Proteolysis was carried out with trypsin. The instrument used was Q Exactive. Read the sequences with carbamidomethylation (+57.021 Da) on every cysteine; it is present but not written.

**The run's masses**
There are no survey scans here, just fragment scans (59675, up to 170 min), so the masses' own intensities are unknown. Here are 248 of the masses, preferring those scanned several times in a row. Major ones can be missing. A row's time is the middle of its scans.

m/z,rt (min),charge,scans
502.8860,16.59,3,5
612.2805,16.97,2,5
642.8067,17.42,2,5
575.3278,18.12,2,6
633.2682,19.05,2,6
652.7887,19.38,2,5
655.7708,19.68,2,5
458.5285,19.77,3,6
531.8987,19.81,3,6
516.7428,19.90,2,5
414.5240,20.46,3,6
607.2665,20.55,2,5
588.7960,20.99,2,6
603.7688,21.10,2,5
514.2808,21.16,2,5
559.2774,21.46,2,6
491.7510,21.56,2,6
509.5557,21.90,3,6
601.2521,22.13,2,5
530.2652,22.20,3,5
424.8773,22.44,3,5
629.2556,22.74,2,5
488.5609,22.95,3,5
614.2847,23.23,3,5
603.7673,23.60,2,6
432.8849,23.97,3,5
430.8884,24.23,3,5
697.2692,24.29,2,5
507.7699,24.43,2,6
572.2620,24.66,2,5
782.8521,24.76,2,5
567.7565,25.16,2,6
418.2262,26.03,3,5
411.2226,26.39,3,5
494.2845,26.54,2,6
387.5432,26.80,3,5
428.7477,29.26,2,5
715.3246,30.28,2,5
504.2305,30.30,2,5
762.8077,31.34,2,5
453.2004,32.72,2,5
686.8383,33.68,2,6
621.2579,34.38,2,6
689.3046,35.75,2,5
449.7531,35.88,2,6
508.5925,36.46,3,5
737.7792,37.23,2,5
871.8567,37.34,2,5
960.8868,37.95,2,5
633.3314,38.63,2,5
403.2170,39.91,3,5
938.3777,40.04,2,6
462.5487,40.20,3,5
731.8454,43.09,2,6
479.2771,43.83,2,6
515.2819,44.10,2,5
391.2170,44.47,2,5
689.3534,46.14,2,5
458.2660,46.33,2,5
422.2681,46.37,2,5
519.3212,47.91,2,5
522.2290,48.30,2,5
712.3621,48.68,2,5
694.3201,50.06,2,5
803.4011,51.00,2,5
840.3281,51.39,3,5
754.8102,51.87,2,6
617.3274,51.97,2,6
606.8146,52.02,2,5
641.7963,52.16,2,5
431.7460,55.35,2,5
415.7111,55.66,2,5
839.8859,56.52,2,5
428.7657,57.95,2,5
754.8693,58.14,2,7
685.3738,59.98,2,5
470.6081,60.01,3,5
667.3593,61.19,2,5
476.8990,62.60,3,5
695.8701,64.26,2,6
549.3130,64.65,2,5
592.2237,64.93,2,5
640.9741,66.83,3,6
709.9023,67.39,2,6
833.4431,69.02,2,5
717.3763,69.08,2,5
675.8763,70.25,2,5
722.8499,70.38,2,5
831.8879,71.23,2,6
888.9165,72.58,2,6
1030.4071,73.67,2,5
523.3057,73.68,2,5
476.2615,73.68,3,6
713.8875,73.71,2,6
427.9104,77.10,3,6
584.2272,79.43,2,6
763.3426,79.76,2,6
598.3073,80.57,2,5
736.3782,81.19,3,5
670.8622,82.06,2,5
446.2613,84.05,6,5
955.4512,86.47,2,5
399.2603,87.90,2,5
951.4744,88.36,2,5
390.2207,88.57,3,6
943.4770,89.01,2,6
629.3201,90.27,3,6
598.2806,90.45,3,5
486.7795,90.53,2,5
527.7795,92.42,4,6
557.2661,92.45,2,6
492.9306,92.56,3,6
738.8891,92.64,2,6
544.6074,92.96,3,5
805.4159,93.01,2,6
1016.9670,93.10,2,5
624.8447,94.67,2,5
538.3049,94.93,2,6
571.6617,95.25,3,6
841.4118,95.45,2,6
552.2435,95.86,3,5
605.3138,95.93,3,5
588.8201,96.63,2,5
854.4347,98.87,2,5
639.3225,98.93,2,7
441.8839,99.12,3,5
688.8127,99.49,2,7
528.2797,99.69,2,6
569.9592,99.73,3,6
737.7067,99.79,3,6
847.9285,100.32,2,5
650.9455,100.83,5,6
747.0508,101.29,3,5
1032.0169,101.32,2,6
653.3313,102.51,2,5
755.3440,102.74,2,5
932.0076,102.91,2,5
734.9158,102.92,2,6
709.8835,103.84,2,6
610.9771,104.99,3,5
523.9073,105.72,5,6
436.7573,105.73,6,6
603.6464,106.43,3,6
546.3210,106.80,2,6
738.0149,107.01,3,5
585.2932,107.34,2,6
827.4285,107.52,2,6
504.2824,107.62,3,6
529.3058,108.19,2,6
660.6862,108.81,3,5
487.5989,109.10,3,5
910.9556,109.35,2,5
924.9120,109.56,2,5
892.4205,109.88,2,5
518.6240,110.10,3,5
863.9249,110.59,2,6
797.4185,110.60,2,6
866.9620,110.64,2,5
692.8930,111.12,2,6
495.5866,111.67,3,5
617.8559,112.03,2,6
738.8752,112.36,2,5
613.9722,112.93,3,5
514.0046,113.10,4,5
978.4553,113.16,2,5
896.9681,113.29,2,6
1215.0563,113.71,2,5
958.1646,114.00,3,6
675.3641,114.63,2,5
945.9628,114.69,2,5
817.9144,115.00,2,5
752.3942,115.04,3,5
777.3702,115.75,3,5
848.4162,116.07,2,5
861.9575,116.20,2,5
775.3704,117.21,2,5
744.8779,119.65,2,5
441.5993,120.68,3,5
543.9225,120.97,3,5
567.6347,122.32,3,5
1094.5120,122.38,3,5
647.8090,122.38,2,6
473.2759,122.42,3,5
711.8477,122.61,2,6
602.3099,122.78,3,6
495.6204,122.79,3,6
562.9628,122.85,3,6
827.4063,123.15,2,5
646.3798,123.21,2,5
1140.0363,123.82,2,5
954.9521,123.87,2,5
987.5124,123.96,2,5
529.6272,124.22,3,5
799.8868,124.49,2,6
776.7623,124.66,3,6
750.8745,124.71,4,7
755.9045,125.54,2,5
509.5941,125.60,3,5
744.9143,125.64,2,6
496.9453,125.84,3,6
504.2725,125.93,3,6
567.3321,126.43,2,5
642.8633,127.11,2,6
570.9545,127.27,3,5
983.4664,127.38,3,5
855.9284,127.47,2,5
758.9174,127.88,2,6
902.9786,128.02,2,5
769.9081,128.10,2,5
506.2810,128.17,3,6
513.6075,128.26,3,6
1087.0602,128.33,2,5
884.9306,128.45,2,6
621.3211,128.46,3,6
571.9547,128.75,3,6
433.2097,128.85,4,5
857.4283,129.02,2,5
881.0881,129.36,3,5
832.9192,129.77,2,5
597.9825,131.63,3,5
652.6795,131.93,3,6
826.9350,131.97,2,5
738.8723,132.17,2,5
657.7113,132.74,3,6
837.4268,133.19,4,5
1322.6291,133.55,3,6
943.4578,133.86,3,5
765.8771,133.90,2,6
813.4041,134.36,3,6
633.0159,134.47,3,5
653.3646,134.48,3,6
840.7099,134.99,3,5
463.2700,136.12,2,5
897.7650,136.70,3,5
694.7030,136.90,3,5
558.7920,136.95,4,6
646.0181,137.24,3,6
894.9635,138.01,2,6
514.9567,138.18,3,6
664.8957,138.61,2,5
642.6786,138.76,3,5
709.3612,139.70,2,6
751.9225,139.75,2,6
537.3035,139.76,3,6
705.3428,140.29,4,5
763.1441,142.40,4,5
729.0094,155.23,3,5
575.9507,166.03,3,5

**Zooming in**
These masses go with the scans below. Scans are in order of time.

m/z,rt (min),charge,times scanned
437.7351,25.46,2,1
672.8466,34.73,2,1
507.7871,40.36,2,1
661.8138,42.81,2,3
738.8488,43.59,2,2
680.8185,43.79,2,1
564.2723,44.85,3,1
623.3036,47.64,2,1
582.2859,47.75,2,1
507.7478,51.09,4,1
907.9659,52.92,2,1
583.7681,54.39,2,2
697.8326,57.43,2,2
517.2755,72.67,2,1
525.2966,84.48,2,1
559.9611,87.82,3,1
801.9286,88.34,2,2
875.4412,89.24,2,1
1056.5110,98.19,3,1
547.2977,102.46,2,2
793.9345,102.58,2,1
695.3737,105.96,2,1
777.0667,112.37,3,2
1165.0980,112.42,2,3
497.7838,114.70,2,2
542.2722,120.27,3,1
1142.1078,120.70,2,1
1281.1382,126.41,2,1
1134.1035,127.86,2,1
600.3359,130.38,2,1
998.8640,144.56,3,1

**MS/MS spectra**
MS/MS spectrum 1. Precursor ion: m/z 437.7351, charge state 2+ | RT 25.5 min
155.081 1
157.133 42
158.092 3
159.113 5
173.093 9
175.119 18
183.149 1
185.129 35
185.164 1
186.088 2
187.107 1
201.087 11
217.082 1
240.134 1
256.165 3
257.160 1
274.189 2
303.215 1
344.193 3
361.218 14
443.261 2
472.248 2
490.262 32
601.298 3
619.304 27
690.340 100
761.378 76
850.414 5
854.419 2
Assigned peaks:
a2	157.133
y1-NH3	158.092
internal SV-CO	159.113
internal AE-CO	173.093
y1	175.119
b2	185.129
internal SV	187.107
internal AE	201.087
internal ES	217.082
b3	256.165
y2-NH3	257.160
y2	274.189
y3-NH3	344.193
y3	361.218
y4-H2O	472.248
y4	490.262
y5-H2O	601.298
y5	619.304
y6	690.340
y7	761.378
Leading candidate: IAAEESVR
Chance of being right: 99%

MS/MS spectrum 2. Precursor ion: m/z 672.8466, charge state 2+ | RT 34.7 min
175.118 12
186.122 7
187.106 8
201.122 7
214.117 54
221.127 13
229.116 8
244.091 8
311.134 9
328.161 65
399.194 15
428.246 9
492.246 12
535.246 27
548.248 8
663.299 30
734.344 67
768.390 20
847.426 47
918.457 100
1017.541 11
Assigned peaks:
y1	175.118
a2	186.122
b2	214.117
b3-NH3	311.134
b3	328.161
internal NNVA	399.194
y5	535.246
y6	663.299
y7	734.344
y8	847.426
y9	918.457
y10	1017.541
Leading candidate: VNNVAIAQGSSER
Chance of being right: 99%

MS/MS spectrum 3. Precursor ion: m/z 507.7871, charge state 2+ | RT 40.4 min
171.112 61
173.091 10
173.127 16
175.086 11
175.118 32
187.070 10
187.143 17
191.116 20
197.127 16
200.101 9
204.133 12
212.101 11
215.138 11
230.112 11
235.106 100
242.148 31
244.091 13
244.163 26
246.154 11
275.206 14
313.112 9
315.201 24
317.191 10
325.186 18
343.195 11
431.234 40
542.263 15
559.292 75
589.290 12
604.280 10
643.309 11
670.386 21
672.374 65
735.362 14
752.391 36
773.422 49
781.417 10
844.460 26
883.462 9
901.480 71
Assigned peaks:
b2	171.112
internal AT	173.091
y1	175.118
internal TL-CO	187.143
internal TL-H2O	197.127
internal GAT-H2O	212.101
internal TL	215.138
internal GAT	230.112
b3	242.148
y2	246.154
a4	315.201
y3	317.191
b4-H2O	325.186
b4	343.195
y4	431.234
y5-NH3	542.263
y5	559.292
y6	672.374
b8-NH3	752.391
y7	773.422
y8	844.460
y9-H2O	883.462
y9	901.480
Leading candidate: LGATLQNAAR
Chance of being right: 99%

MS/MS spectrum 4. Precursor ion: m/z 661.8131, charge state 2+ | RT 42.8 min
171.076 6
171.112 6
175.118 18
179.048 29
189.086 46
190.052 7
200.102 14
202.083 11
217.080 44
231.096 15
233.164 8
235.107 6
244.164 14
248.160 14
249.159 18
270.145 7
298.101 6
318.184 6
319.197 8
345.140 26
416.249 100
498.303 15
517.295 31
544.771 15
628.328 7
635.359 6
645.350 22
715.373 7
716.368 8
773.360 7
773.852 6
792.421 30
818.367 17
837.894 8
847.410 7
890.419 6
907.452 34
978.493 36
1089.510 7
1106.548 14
Assigned peaks:
a2	189.086
internal QA	200.102
b2	217.080
y2	248.160
internal TPA	270.145
y3	319.197
b3	345.140
y4	416.249
y5	517.295
y10-H2O++	544.771
y6-NH3	628.328
y6	645.350
y7	792.421
y8-NH3	890.419
y8	907.452
y9	978.493
y10-NH3	1089.510
y10	1106.548
Leading candidate: SEQADFQTPATK
Chance of being right: 99%

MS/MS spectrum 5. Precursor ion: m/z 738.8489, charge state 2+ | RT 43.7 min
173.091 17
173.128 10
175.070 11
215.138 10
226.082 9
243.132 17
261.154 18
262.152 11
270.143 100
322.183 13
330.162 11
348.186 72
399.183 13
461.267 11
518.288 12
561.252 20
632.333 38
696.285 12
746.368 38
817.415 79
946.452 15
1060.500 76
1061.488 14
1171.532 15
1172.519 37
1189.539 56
Assigned peaks:
b2	175.070
internal IE-CO	215.138
internal IE	243.132
y2	261.154
b3-H2O	270.143
internal SIE	330.162
y3	348.186
b4-H2O	399.183
y4	461.267
y5	518.288
y6	632.333
y7	746.368
y8	817.415
y9	946.452
y10	1060.500
y11-H2O	1171.532
y11-NH3	1172.519
y11	1189.539
Leading candidate: SSIENEANNGLSNK
Chance of being right: 99%

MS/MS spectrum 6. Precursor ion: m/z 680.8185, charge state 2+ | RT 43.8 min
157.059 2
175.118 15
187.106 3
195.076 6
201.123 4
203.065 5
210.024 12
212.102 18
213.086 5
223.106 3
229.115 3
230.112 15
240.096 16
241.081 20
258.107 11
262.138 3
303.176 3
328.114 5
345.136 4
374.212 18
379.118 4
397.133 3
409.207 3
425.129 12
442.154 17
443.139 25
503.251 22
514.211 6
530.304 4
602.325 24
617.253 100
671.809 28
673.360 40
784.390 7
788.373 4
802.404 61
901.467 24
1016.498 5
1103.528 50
Assigned peaks:
y1	175.118
internal VE-CO	201.123
internal SD	203.065
internal VE	229.115
a2	230.112
b2-H2O	240.096
b2-NH3	241.081
b2	258.107
y2	303.176
b3-NH3	328.114
b3	345.136
y3	374.212
b4-H2O	442.154
b4-NH3	443.139
y4	503.251
y5	602.325
parent-H2O++	671.809
y6	673.360
y7-H2O	784.390
y7	802.404
y8	901.467
y9	1016.498
y10	1103.528
Leading candidate: QESDVEAVEAQR
Chance of being right: 99%

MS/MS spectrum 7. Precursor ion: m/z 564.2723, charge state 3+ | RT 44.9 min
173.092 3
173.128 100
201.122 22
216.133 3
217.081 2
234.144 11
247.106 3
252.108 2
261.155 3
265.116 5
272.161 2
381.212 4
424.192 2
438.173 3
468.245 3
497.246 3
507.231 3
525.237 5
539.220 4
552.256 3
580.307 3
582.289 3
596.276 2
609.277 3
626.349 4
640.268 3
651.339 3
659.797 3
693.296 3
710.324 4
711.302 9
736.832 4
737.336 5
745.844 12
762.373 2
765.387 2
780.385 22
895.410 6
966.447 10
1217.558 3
Assigned peaks:
internal AT	173.092
a2	173.128
b2	201.122
y2-H2O	216.133
y2	234.144
internal GGH	252.108
b3	272.161
y3	381.212
y4	468.245
y10++	552.256
y5	582.289
y12++	609.277
y13++	659.797
y14++	710.324
y15-H2O++	736.832
y15-NH3++	737.336
y15++	745.844
y7-H2O	762.373
y7	780.385
y8	895.410
y9	966.447
y12	1217.558
Leading candidate: SIATTGGHADPTNSFSK
Chance of being right: 99%

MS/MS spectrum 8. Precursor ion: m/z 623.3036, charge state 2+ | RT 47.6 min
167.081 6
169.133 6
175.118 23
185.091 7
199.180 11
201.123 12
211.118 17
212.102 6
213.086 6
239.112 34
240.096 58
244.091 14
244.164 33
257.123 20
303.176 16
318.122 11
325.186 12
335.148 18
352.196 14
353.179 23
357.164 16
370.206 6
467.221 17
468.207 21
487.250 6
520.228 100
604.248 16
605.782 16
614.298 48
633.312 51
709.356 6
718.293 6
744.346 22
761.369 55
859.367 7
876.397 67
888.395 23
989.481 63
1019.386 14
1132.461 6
Assigned peaks:
y1	175.118
b2-H2O	239.112
b2-NH3	240.096
internal DQ	244.091
b2	257.123
y2-NH3	318.122
y2	335.148
b3-H2O	352.196
b3-NH3	353.179
b3	370.206
b4-H2O	467.221
b4-NH3	468.207
y4	520.228
parent-H2O++	614.298
y5	633.312
y6-NH3	744.346
y6	761.369
y7-NH3	859.367
y7	876.397
y8	989.481
Leading candidate: QQLDQLGQCR
Chance of being right: 99%

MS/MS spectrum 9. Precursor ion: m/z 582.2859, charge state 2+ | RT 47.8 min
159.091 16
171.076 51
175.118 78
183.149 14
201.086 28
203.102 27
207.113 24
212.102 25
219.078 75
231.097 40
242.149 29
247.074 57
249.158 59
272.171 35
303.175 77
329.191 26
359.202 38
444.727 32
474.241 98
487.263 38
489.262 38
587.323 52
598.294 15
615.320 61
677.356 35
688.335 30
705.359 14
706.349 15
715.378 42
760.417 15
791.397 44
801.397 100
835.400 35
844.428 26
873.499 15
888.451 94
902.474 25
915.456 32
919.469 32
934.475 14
Assigned peaks:
imm(W)	159.091
y1	175.118
a2	207.113
y2	272.171
y3	359.202
y4	487.263
y5-NH3	598.294
y5	615.320
y6	801.397
Leading candidate: FSQWQQSPR
Chance of being right: 95%

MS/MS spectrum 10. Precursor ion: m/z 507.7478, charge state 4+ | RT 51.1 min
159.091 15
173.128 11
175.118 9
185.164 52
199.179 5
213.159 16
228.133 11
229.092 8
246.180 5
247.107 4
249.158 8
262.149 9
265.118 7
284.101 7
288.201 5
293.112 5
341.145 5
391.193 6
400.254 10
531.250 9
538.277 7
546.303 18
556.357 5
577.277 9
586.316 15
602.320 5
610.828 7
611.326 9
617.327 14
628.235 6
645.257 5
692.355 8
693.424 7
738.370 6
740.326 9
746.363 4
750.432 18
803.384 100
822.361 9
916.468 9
Assigned peaks:
imm(W)	159.091
internal GGN	229.092
y2	246.180
b2-NH3	284.101
y4	400.254
y11++	546.303
y5	556.357
y12-NH3++	602.320
y12++	610.828
y12++ isotope	611.326
b6-NH3	628.235
b6	645.257
y13++	692.355
y6	693.424
y7	750.432
Leading candidate: WNSGAEYEGGNLGHRPGVK
Chance of being right: 90%

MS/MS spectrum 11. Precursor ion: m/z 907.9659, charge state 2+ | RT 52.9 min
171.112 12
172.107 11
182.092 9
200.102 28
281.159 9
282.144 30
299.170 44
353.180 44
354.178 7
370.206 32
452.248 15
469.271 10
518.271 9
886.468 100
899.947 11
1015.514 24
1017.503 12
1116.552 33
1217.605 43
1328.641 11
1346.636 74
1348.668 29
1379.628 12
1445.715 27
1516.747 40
Assigned peaks:
internal AV	171.112
a2	172.107
b2-H2O	182.092
b2	200.102
b3-H2O	281.159
b3-NH3	282.144
b3	299.170
b4-NH3	353.180
b4	370.206
b5-NH3	452.248
b5	469.271
y5	518.271
y9	886.468
y10	1015.514
y11	1116.552
y12	1217.605
y13-H2O	1328.641
y13	1346.636
y14	1445.715
y15	1516.747
Leading candidate: QAVAVETTEPATVNTAGR
Chance of being right: 99%

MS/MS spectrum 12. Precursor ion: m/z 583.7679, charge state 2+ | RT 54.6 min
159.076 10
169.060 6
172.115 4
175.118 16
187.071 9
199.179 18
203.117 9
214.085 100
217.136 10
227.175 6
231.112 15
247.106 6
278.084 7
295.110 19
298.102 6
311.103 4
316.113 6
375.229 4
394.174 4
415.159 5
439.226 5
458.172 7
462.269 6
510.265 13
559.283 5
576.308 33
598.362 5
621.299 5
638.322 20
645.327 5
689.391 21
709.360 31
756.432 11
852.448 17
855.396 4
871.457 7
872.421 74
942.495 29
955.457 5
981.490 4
Assigned peaks:
y1	175.118
b2-CH4SO	231.112
b2	295.110
b3-CH4SO	394.174
y3	439.226
b3	458.172
y4	510.265
y5-NH3	621.299
y5	638.322
y6	709.360
y7-NH3	855.396
y7	872.421
y8-CH4SO	955.457
Leading candidate: FM[Oxidation]YAQATYR
Chance of being right: 99%

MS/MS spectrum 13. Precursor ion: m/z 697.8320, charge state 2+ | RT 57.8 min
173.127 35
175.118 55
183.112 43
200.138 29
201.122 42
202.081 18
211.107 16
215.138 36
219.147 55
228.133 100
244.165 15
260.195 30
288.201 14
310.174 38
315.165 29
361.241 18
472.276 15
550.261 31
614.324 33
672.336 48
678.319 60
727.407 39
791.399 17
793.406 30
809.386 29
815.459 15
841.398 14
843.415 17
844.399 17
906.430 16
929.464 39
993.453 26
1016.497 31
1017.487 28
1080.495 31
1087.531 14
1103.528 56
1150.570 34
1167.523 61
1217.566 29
Assigned peaks:
y1	175.118
a2	200.138
b2-NH3	211.107
b2	228.133
y2	288.201
b3	315.165
y4	550.261
y5-CH4SO	614.324
y5	678.319
y6-CH4SO	727.407
y6	791.399
y7	906.430
y8-CH4SO	929.464
y8	993.453
y9-CH4SO	1016.497
y9	1080.495
y10-CH4SO	1103.528
y10	1167.523
y11-CH4SO	1217.566
Leading candidate: INSSSDIQDM[Oxidation]LR
Chance of being right: 99%

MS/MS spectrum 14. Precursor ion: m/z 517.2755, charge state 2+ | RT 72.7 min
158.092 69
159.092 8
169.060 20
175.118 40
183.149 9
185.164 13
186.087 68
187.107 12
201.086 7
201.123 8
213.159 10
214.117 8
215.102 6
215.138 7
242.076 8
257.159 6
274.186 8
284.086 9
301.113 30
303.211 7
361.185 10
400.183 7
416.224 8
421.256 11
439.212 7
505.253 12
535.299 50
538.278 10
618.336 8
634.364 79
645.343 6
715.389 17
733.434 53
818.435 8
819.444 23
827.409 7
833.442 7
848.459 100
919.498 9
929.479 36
Assigned peaks:
a2	158.092
b2-NH3	169.060
y1	175.118
b2	186.087
internal DV-CO	187.107
internal VN	214.117
internal DV	215.102
y2-NH3	257.159
y2	274.186
b3-NH3	284.086
b3	301.113
internal VNF	361.185
b4	400.183
y7-NH3++	416.224
y3	421.256
y4	535.299
y5	634.364
y6	733.434
y7	848.459
y8	919.498
Leading candidate: NADVVNFVR
Chance of being right: 99%

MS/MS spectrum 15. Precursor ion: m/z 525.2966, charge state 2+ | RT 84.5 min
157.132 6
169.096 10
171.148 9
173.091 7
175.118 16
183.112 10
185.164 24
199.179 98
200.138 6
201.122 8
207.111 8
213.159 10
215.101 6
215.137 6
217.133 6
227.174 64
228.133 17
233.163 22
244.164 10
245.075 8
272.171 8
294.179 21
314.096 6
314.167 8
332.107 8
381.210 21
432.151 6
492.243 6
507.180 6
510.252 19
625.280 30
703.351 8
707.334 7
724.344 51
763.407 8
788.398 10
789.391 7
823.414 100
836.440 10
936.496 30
Assigned peaks:
internal LV-CO	185.164
a2	199.179
internal LV	213.159
internal VD	215.101
b2	227.174
internal DE	245.075
y2	294.179
internal DES-H2O	314.096
internal VVD	314.167
internal DES	332.107
y3	381.210
y4-H2O	492.243
y4	510.252
y5	625.280
y6	724.344
y7	823.414
y8	936.496
Leading candidate: ILVVDESFK
Chance of being right: 99%

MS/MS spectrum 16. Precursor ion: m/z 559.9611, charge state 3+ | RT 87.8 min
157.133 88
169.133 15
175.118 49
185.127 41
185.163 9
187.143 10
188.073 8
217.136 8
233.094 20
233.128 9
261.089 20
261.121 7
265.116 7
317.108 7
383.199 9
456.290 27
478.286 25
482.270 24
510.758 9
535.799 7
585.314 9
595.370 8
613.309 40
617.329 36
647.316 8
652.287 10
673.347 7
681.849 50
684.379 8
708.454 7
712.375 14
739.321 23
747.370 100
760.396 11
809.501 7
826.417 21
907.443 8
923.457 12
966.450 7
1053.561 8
Assigned peaks:
a2	157.133
y1	175.118
b2	185.127
internal ME-CO	233.094
internal ME	261.089
y4	456.290
y8++	478.286
y9++	535.799
y5-NH3	595.370
y10++	617.329
y11++	681.849
y6-NH3	708.454
y12++	747.370
y7-NH3	809.501
y9-NH3	1053.561
Leading candidate: ALMEYDETLRPALR
Chance of being right: 99%

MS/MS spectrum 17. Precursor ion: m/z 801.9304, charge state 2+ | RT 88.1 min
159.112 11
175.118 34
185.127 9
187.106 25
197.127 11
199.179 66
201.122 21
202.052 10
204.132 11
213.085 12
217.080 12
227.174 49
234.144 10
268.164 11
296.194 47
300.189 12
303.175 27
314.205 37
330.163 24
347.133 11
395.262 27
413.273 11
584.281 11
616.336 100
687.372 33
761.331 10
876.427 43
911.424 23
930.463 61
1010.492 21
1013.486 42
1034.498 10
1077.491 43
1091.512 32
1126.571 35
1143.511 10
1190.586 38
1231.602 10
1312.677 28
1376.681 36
Assigned peaks:
internal SV-CO	159.112
y1	175.118
internal SV	187.106
a2	199.179
internal IS	201.122
b2	227.174
b3-H2O	296.194
internal ISV	300.189
b3	314.205
b4-H2O	395.262
b4	413.273
y6	616.336
y7	687.372
y9	930.463
y10	1077.491
y11-CH4SO	1126.571
y11	1190.586
y13-CH4SO	1312.677
y13	1376.681
Leading candidate: IISVLM[Oxidation]ENAPGSLSR
Chance of being right: 99%

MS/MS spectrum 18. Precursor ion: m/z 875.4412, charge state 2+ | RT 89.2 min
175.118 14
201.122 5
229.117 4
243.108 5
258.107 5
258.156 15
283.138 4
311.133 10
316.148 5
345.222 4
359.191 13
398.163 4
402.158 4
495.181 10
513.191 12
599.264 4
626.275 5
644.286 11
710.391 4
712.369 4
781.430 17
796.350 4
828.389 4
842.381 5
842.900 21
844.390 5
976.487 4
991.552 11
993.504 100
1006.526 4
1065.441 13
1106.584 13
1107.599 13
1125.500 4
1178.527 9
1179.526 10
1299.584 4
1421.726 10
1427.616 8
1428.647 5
Assigned peaks:
y1	175.118
internal DL-CO	201.122
internal DL	229.117
b3	258.107
b4-H2O	311.133
internal SDL	316.148
y3	345.222
b5-H2O	398.163
b6-H2O	513.191
b7-H2O	626.275
b7	644.286
y6	710.391
y7	781.430
y9-NH3	976.487
y9	993.504
y10	1106.584
y13	1421.726
Leading candidate: EGAASDLIPDAHVEGLR
Chance of being right: 99%

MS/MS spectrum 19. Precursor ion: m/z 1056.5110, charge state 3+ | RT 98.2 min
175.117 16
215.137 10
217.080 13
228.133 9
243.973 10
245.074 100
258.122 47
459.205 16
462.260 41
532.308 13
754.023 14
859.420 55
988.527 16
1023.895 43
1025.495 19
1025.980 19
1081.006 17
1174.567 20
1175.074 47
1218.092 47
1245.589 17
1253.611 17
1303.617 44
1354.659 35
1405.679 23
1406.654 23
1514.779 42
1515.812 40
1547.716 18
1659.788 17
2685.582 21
Assigned peaks:
y1	175.117
internal IT	215.137
a2	217.080
internal IN	228.133
b2	245.074
b4	459.205
y4	462.260
y8	859.420
y19++	1025.495
y20-NH3++	1081.006
y22++	1174.567
y22++ isotope	1175.074
y23++	1218.092
y24++	1253.611
y13	1303.617
y26++	1354.659
Leading candidate: DEITTTASGLQYEVINQGSGDKPNADSTVR isolated at M+1
Chance of being right: 90%

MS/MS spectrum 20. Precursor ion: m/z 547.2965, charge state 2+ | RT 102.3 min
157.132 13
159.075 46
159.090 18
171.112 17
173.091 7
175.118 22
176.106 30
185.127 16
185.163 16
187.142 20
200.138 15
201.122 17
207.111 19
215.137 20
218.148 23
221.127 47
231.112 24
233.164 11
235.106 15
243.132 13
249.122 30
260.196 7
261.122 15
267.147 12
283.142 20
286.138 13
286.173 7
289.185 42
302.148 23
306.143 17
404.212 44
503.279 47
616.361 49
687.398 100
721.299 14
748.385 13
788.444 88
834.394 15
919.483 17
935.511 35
Assigned peaks:
internal AL-CO	157.132
b2	159.075
internal TA	173.091
internal AL	185.127
y2-H2O	200.138
y2-NH3	201.122
y2	218.148
internal FT-CO	221.127
internal FT-H2O	231.112
internal FT	249.122
internal VDA	286.138
internal TAL	286.173
y3	289.185
b3	306.143
y4	404.212
y5	503.279
y6	616.361
y7	687.398
y8	788.444
y9	935.511
Leading candidate: SAFTALVDAAK
Chance of being right: 99%

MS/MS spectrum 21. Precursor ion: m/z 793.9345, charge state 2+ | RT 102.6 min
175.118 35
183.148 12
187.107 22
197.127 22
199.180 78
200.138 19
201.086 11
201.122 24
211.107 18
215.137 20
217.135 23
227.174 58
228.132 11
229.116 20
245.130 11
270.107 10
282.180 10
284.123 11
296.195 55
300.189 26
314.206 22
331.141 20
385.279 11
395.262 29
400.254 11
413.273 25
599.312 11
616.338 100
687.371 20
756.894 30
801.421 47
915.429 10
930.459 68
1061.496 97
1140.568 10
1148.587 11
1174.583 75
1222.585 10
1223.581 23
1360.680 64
Against scan 17, this peptide measures about 15.99 Da lighter. Shared peaks include scan 17's b2, b3, b4, y1, y6, y7 and y9. Moved by the same mass: that scan's y10 to 1061.496, y11 to 1174.583, y13 to 1360.680.
Assigned peaks:
y1	175.118
internal SV	187.107
a2	199.180
internal IS	201.122
internal LM-CO	217.135
b2	227.174
internal LM	245.130
internal ISV-H2O	282.180
b3-H2O	296.195
internal ISV	300.189
b3	314.206
a4	385.279
b4-H2O	395.262
b4	413.273
y6-NH3	599.312
y6	616.338
y7	687.371
y8	801.421
y9	930.459
y10	1061.496
y11	1174.583
y13	1360.680
Leading candidate: IISVLMENAPGSLSR
Chance of being right: 99%

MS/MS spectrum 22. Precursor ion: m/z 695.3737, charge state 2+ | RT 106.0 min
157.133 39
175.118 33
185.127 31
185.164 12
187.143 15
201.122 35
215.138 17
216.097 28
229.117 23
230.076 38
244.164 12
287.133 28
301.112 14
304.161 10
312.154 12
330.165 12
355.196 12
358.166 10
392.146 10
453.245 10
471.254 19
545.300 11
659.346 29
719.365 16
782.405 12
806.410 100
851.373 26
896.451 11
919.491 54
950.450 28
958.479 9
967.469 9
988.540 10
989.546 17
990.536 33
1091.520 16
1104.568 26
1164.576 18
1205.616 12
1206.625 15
Assigned peaks:
a2	157.133
y1	175.118
b2	185.127
internal LT-CO	187.143
internal LT	215.138
internal TN	216.097
y2-NH3	287.133
y2	304.161
b5-H2O	453.245
b5	471.254
y4	545.300
y5	659.346
y6	806.410
y7	919.491
y8	990.536
y9	1104.568
y10	1205.616
y10 isotope	1206.625
Leading candidate: ALTNAIFNLQER
Chance of being right: 90%

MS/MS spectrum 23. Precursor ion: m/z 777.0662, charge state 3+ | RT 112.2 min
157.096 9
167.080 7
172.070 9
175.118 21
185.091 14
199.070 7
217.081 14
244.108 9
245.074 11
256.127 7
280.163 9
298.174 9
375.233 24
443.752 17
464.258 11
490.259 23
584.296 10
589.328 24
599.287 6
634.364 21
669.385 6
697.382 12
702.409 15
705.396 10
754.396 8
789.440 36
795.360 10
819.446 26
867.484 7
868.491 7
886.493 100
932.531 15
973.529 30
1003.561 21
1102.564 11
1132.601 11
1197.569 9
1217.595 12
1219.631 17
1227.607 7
Assigned peaks:
internal PS-CO	157.096
internal PS-H2O	167.080
y1	175.118
internal PS	185.091
internal TD-H2O	199.070
internal TD	217.081
internal DE	245.074
b3	256.127
internal PSL-H2O	280.163
internal PSL	298.174
y3	375.233
y8++	443.752
y4	490.259
b6	584.296
y5	589.328
a7	669.385
b7	697.382
y6	702.409
b8	754.396
y7	789.440
b9	867.484
y8-H2O	868.491
y8	886.493
y9	973.529
y10	1102.564
y11	1217.595
b13	1227.607
Leading candidate: APSLSQIGLGSTDESPSLVDTVR
Chance of being right: 99%

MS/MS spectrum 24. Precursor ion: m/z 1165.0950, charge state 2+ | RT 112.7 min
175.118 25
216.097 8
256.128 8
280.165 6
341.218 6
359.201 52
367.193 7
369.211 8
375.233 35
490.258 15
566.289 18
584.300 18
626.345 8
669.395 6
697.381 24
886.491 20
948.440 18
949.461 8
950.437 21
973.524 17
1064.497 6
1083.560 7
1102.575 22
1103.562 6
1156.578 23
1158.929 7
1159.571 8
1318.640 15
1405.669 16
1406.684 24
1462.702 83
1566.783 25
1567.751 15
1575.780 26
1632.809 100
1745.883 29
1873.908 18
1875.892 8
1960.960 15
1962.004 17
The same neutral mass as scan 23, at another charge. Recurring here: that scan's b6, b7, y1, y3, y4, y8, y9 and y10.
Assigned peaks:
y1	175.118
internal SQ	216.097
b3	256.128
a4	341.218
b4	369.211
y3	375.233
y4	490.258
b6-H2O	566.289
b6	584.300
internal PSLSQI	626.345
b7	697.381
y8	886.491
y9	973.524
y10	1102.575
parent-NH3++	1156.578
y12	1318.640
y13	1405.669
y13 isotope	1406.684
y14	1462.702
y15	1575.780
y16	1632.809
y17	1745.883
y19	1960.960
Leading candidate: APSLSQIGLGSTDESPSLVDTVR
Chance of being right: 99%

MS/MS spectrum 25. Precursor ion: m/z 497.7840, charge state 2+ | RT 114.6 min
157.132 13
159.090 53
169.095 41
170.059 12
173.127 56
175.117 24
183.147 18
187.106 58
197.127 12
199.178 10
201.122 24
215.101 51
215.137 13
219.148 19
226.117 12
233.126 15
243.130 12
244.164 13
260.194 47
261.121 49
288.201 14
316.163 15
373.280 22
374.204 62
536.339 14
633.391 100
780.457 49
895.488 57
Assigned peaks:
a2	187.106
b2	215.101
internal PY-CO	233.126
y2	260.194
internal PY	261.121
y3	373.280
internal PYL	374.204
y4	536.339
y5	633.391
y6	780.457
y7	895.488
Leading candidate: VDFPYLLK
Chance of being right: 98%

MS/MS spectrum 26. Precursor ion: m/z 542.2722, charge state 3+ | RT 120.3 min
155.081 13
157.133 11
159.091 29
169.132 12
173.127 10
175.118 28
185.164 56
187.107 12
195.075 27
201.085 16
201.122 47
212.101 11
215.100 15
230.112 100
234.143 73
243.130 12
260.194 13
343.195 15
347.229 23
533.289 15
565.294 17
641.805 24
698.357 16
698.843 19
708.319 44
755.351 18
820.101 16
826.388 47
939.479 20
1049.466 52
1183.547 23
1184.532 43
Assigned peaks:
internal IS-CO	173.127
internal VD-CO	187.107
internal IS	201.122
b2-H2O	212.101
internal VD	215.100
b2	230.112
y2	234.143
b3	343.195
y3	347.229
y5	533.289
y12++	641.805
y13++	698.357
y7	755.351
y8	826.388
y9	939.479
y11	1183.547
Leading candidate: TQLVDEIAEAADISK with a sodium ion in place of a proton (+21.982 Da); the site is not settled
Chance of being right: 90%

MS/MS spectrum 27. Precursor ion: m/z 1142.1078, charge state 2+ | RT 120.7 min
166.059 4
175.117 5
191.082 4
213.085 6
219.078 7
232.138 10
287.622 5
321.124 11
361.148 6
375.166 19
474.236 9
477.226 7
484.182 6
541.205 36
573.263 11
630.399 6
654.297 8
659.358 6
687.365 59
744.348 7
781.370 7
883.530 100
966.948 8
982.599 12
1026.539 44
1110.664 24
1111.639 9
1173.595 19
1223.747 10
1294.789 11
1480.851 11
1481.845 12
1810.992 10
Assigned peaks:
y1	175.117
y2	232.138
b3	375.166
b4	474.236
y6	630.399
y9	883.530
y10	982.599
y11	1110.664
y12	1223.747
y13	1294.789
y15	1480.851
y15 isotope	1481.845
Leading candidate: NLM[Oxidation]VNNTGEAIQVPVGLATLGR
Chance of being right: 99%

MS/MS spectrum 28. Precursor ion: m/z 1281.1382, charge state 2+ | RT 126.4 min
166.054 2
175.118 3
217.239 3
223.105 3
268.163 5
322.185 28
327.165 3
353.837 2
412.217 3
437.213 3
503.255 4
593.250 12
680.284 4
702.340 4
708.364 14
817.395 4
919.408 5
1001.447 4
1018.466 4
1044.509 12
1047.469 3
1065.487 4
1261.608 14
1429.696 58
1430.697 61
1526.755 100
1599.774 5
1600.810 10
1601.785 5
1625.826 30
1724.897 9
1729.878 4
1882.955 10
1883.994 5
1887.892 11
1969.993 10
Assigned peaks:
y1	175.118
internal PGI	268.163
y2	322.185
y3	437.213
y6	708.364
y9-H2O	1047.469
y9	1065.487
y11	1261.608
y13	1429.696
y13 isotope	1430.697
Leading candidate: GTTPGIFSAEGLPAPVNQDGITDFR isolated at M+1
Chance of being right: 90%

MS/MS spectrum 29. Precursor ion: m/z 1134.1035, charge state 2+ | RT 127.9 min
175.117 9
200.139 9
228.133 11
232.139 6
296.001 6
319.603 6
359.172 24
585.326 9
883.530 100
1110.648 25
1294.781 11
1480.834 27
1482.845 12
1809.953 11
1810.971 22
Against scan 27, the neutral mass is about 16.01 Da lighter. Recurring here: scan 27's y1, y2, y9, y11, y13 and y15.
Assigned peaks:
y1	175.117
a2	200.139
b2	228.133
y2	232.139
b3	359.172
y9	883.530
y11	1110.648
y13	1294.781
y15	1480.834
y18	1809.953
y18 isotope	1810.971
Leading candidate: NLMVNNTGEAIQVPVGLATLGR
Chance of being right: 90%

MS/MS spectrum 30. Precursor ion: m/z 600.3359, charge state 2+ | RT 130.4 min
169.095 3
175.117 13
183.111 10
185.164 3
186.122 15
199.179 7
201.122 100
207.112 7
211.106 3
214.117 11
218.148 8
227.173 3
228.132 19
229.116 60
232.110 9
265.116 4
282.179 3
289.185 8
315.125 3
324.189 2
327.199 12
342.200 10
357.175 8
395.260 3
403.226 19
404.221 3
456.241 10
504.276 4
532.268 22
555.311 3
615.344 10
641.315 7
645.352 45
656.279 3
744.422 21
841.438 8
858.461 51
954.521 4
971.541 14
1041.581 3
Assigned peaks:
internal NV-CO	186.122
internal LI-CO	199.179
a2	201.122
b2-H2O	211.106
internal NV	214.117
y2	218.148
internal LI	227.173
internal IN	228.132
b2	229.116
y3	289.185
internal ENA	315.125
b3-H2O	324.189
internal INV	327.199
b3	342.200
internal IEN	357.175
y4	403.226
b4	456.241
y5	532.268
b5	555.311
y6	645.352
y7	744.422
y8-NH3	841.438
y8	858.461
y9-NH3	954.521
y9	971.541
Leading candidate: DLINVIENAAK
Chance of being right: 99%

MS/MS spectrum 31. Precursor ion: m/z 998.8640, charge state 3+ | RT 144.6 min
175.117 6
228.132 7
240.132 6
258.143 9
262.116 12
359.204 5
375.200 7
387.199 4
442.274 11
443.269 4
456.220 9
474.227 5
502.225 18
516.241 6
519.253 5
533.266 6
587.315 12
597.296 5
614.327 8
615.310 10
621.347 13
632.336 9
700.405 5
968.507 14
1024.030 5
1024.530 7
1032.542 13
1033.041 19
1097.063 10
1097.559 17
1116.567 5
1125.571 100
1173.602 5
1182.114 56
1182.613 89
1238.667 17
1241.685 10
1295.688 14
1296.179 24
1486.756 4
Assigned peaks:
y1	175.117
internal NL	228.132
b3-H2O	240.132
b3	258.143
internal FN	262.116
internal FNL	375.200
b4-H2O	387.199
y4	442.274
b5-NH3	502.225
b5	519.253
b6-H2O	614.327
b6-NH3	615.310
y11++	621.347
b6	632.336
y17++	968.507
y18-NH3++	1024.030
y18-NH3++ isotope	1024.530
y18++	1032.542
y18++ isotope	1033.041
y19++	1097.063
y19++ isotope	1097.559
b11	1116.567
y20++	1125.571
y21-NH3++	1173.602
y21++	1182.114
y21++ isotope	1182.613
y22++	1238.667
y11	1241.685
y23++	1295.688
y23++ isotope	1296.179
y13-NH3	1486.756
Leading candidate: VGTFNLIGEQGYLVFDEATQTIRPLGR
Chance of being right: 90%

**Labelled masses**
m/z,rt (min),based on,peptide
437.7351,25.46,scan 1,IAAEESVR
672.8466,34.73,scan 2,VNNVAIAQGSSER
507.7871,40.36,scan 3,LGATLQNAAR
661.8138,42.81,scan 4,SEQADFQTPATK
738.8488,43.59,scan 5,SSIENEANNGLSNK
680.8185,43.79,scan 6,QESDVEAVEAQR
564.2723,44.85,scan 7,SIATTGGHADPTNSFSK
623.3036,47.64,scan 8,QQLDQLGQCR
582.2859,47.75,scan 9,FSQWQQSPR
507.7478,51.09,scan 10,WNSGAEYEGGNLGHRPGVK
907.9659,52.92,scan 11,QAVAVETTEPATVNTAGR
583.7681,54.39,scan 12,FM[Oxidation]YAQATYR
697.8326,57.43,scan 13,INSSSDIQDM[Oxidation]LR
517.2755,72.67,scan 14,NADVVNFVR
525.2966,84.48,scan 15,ILVVDESFK
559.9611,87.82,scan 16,ALMEYDETLRPALR
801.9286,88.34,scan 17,IISVLM[Oxidation]ENAPGSLSR
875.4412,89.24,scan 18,EGAASDLIPDAHVEGLR
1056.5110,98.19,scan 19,DEITTTASGLQYEVINQGSGDKPNADSTVR isolated at M+1
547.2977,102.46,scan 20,SAFTALVDAAK
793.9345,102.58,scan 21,IISVLMENAPGSLSR
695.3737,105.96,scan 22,ALTNAIFNLQER
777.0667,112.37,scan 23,APSLSQIGLGSTDESPSLVDTVR
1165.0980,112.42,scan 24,APSLSQIGLGSTDESPSLVDTVR
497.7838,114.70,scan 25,VDFPYLLK
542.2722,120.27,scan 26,TQLVDEIAEAADISK with a sodium ion in place of a proton (+21.982 Da); the site is not settled
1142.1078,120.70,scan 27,NLM[Oxidation]VNNTGEAIQVPVGLATLGR
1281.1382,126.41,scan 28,GTTPGIFSAEGLPAPVNQDGITDFR isolated at M+1
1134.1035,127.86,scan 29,NLMVNNTGEAIQVPVGLATLGR
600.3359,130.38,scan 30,DLINVIENAAK
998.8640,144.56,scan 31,VGTFNLIGEQGYLVFDEATQTIRPLGR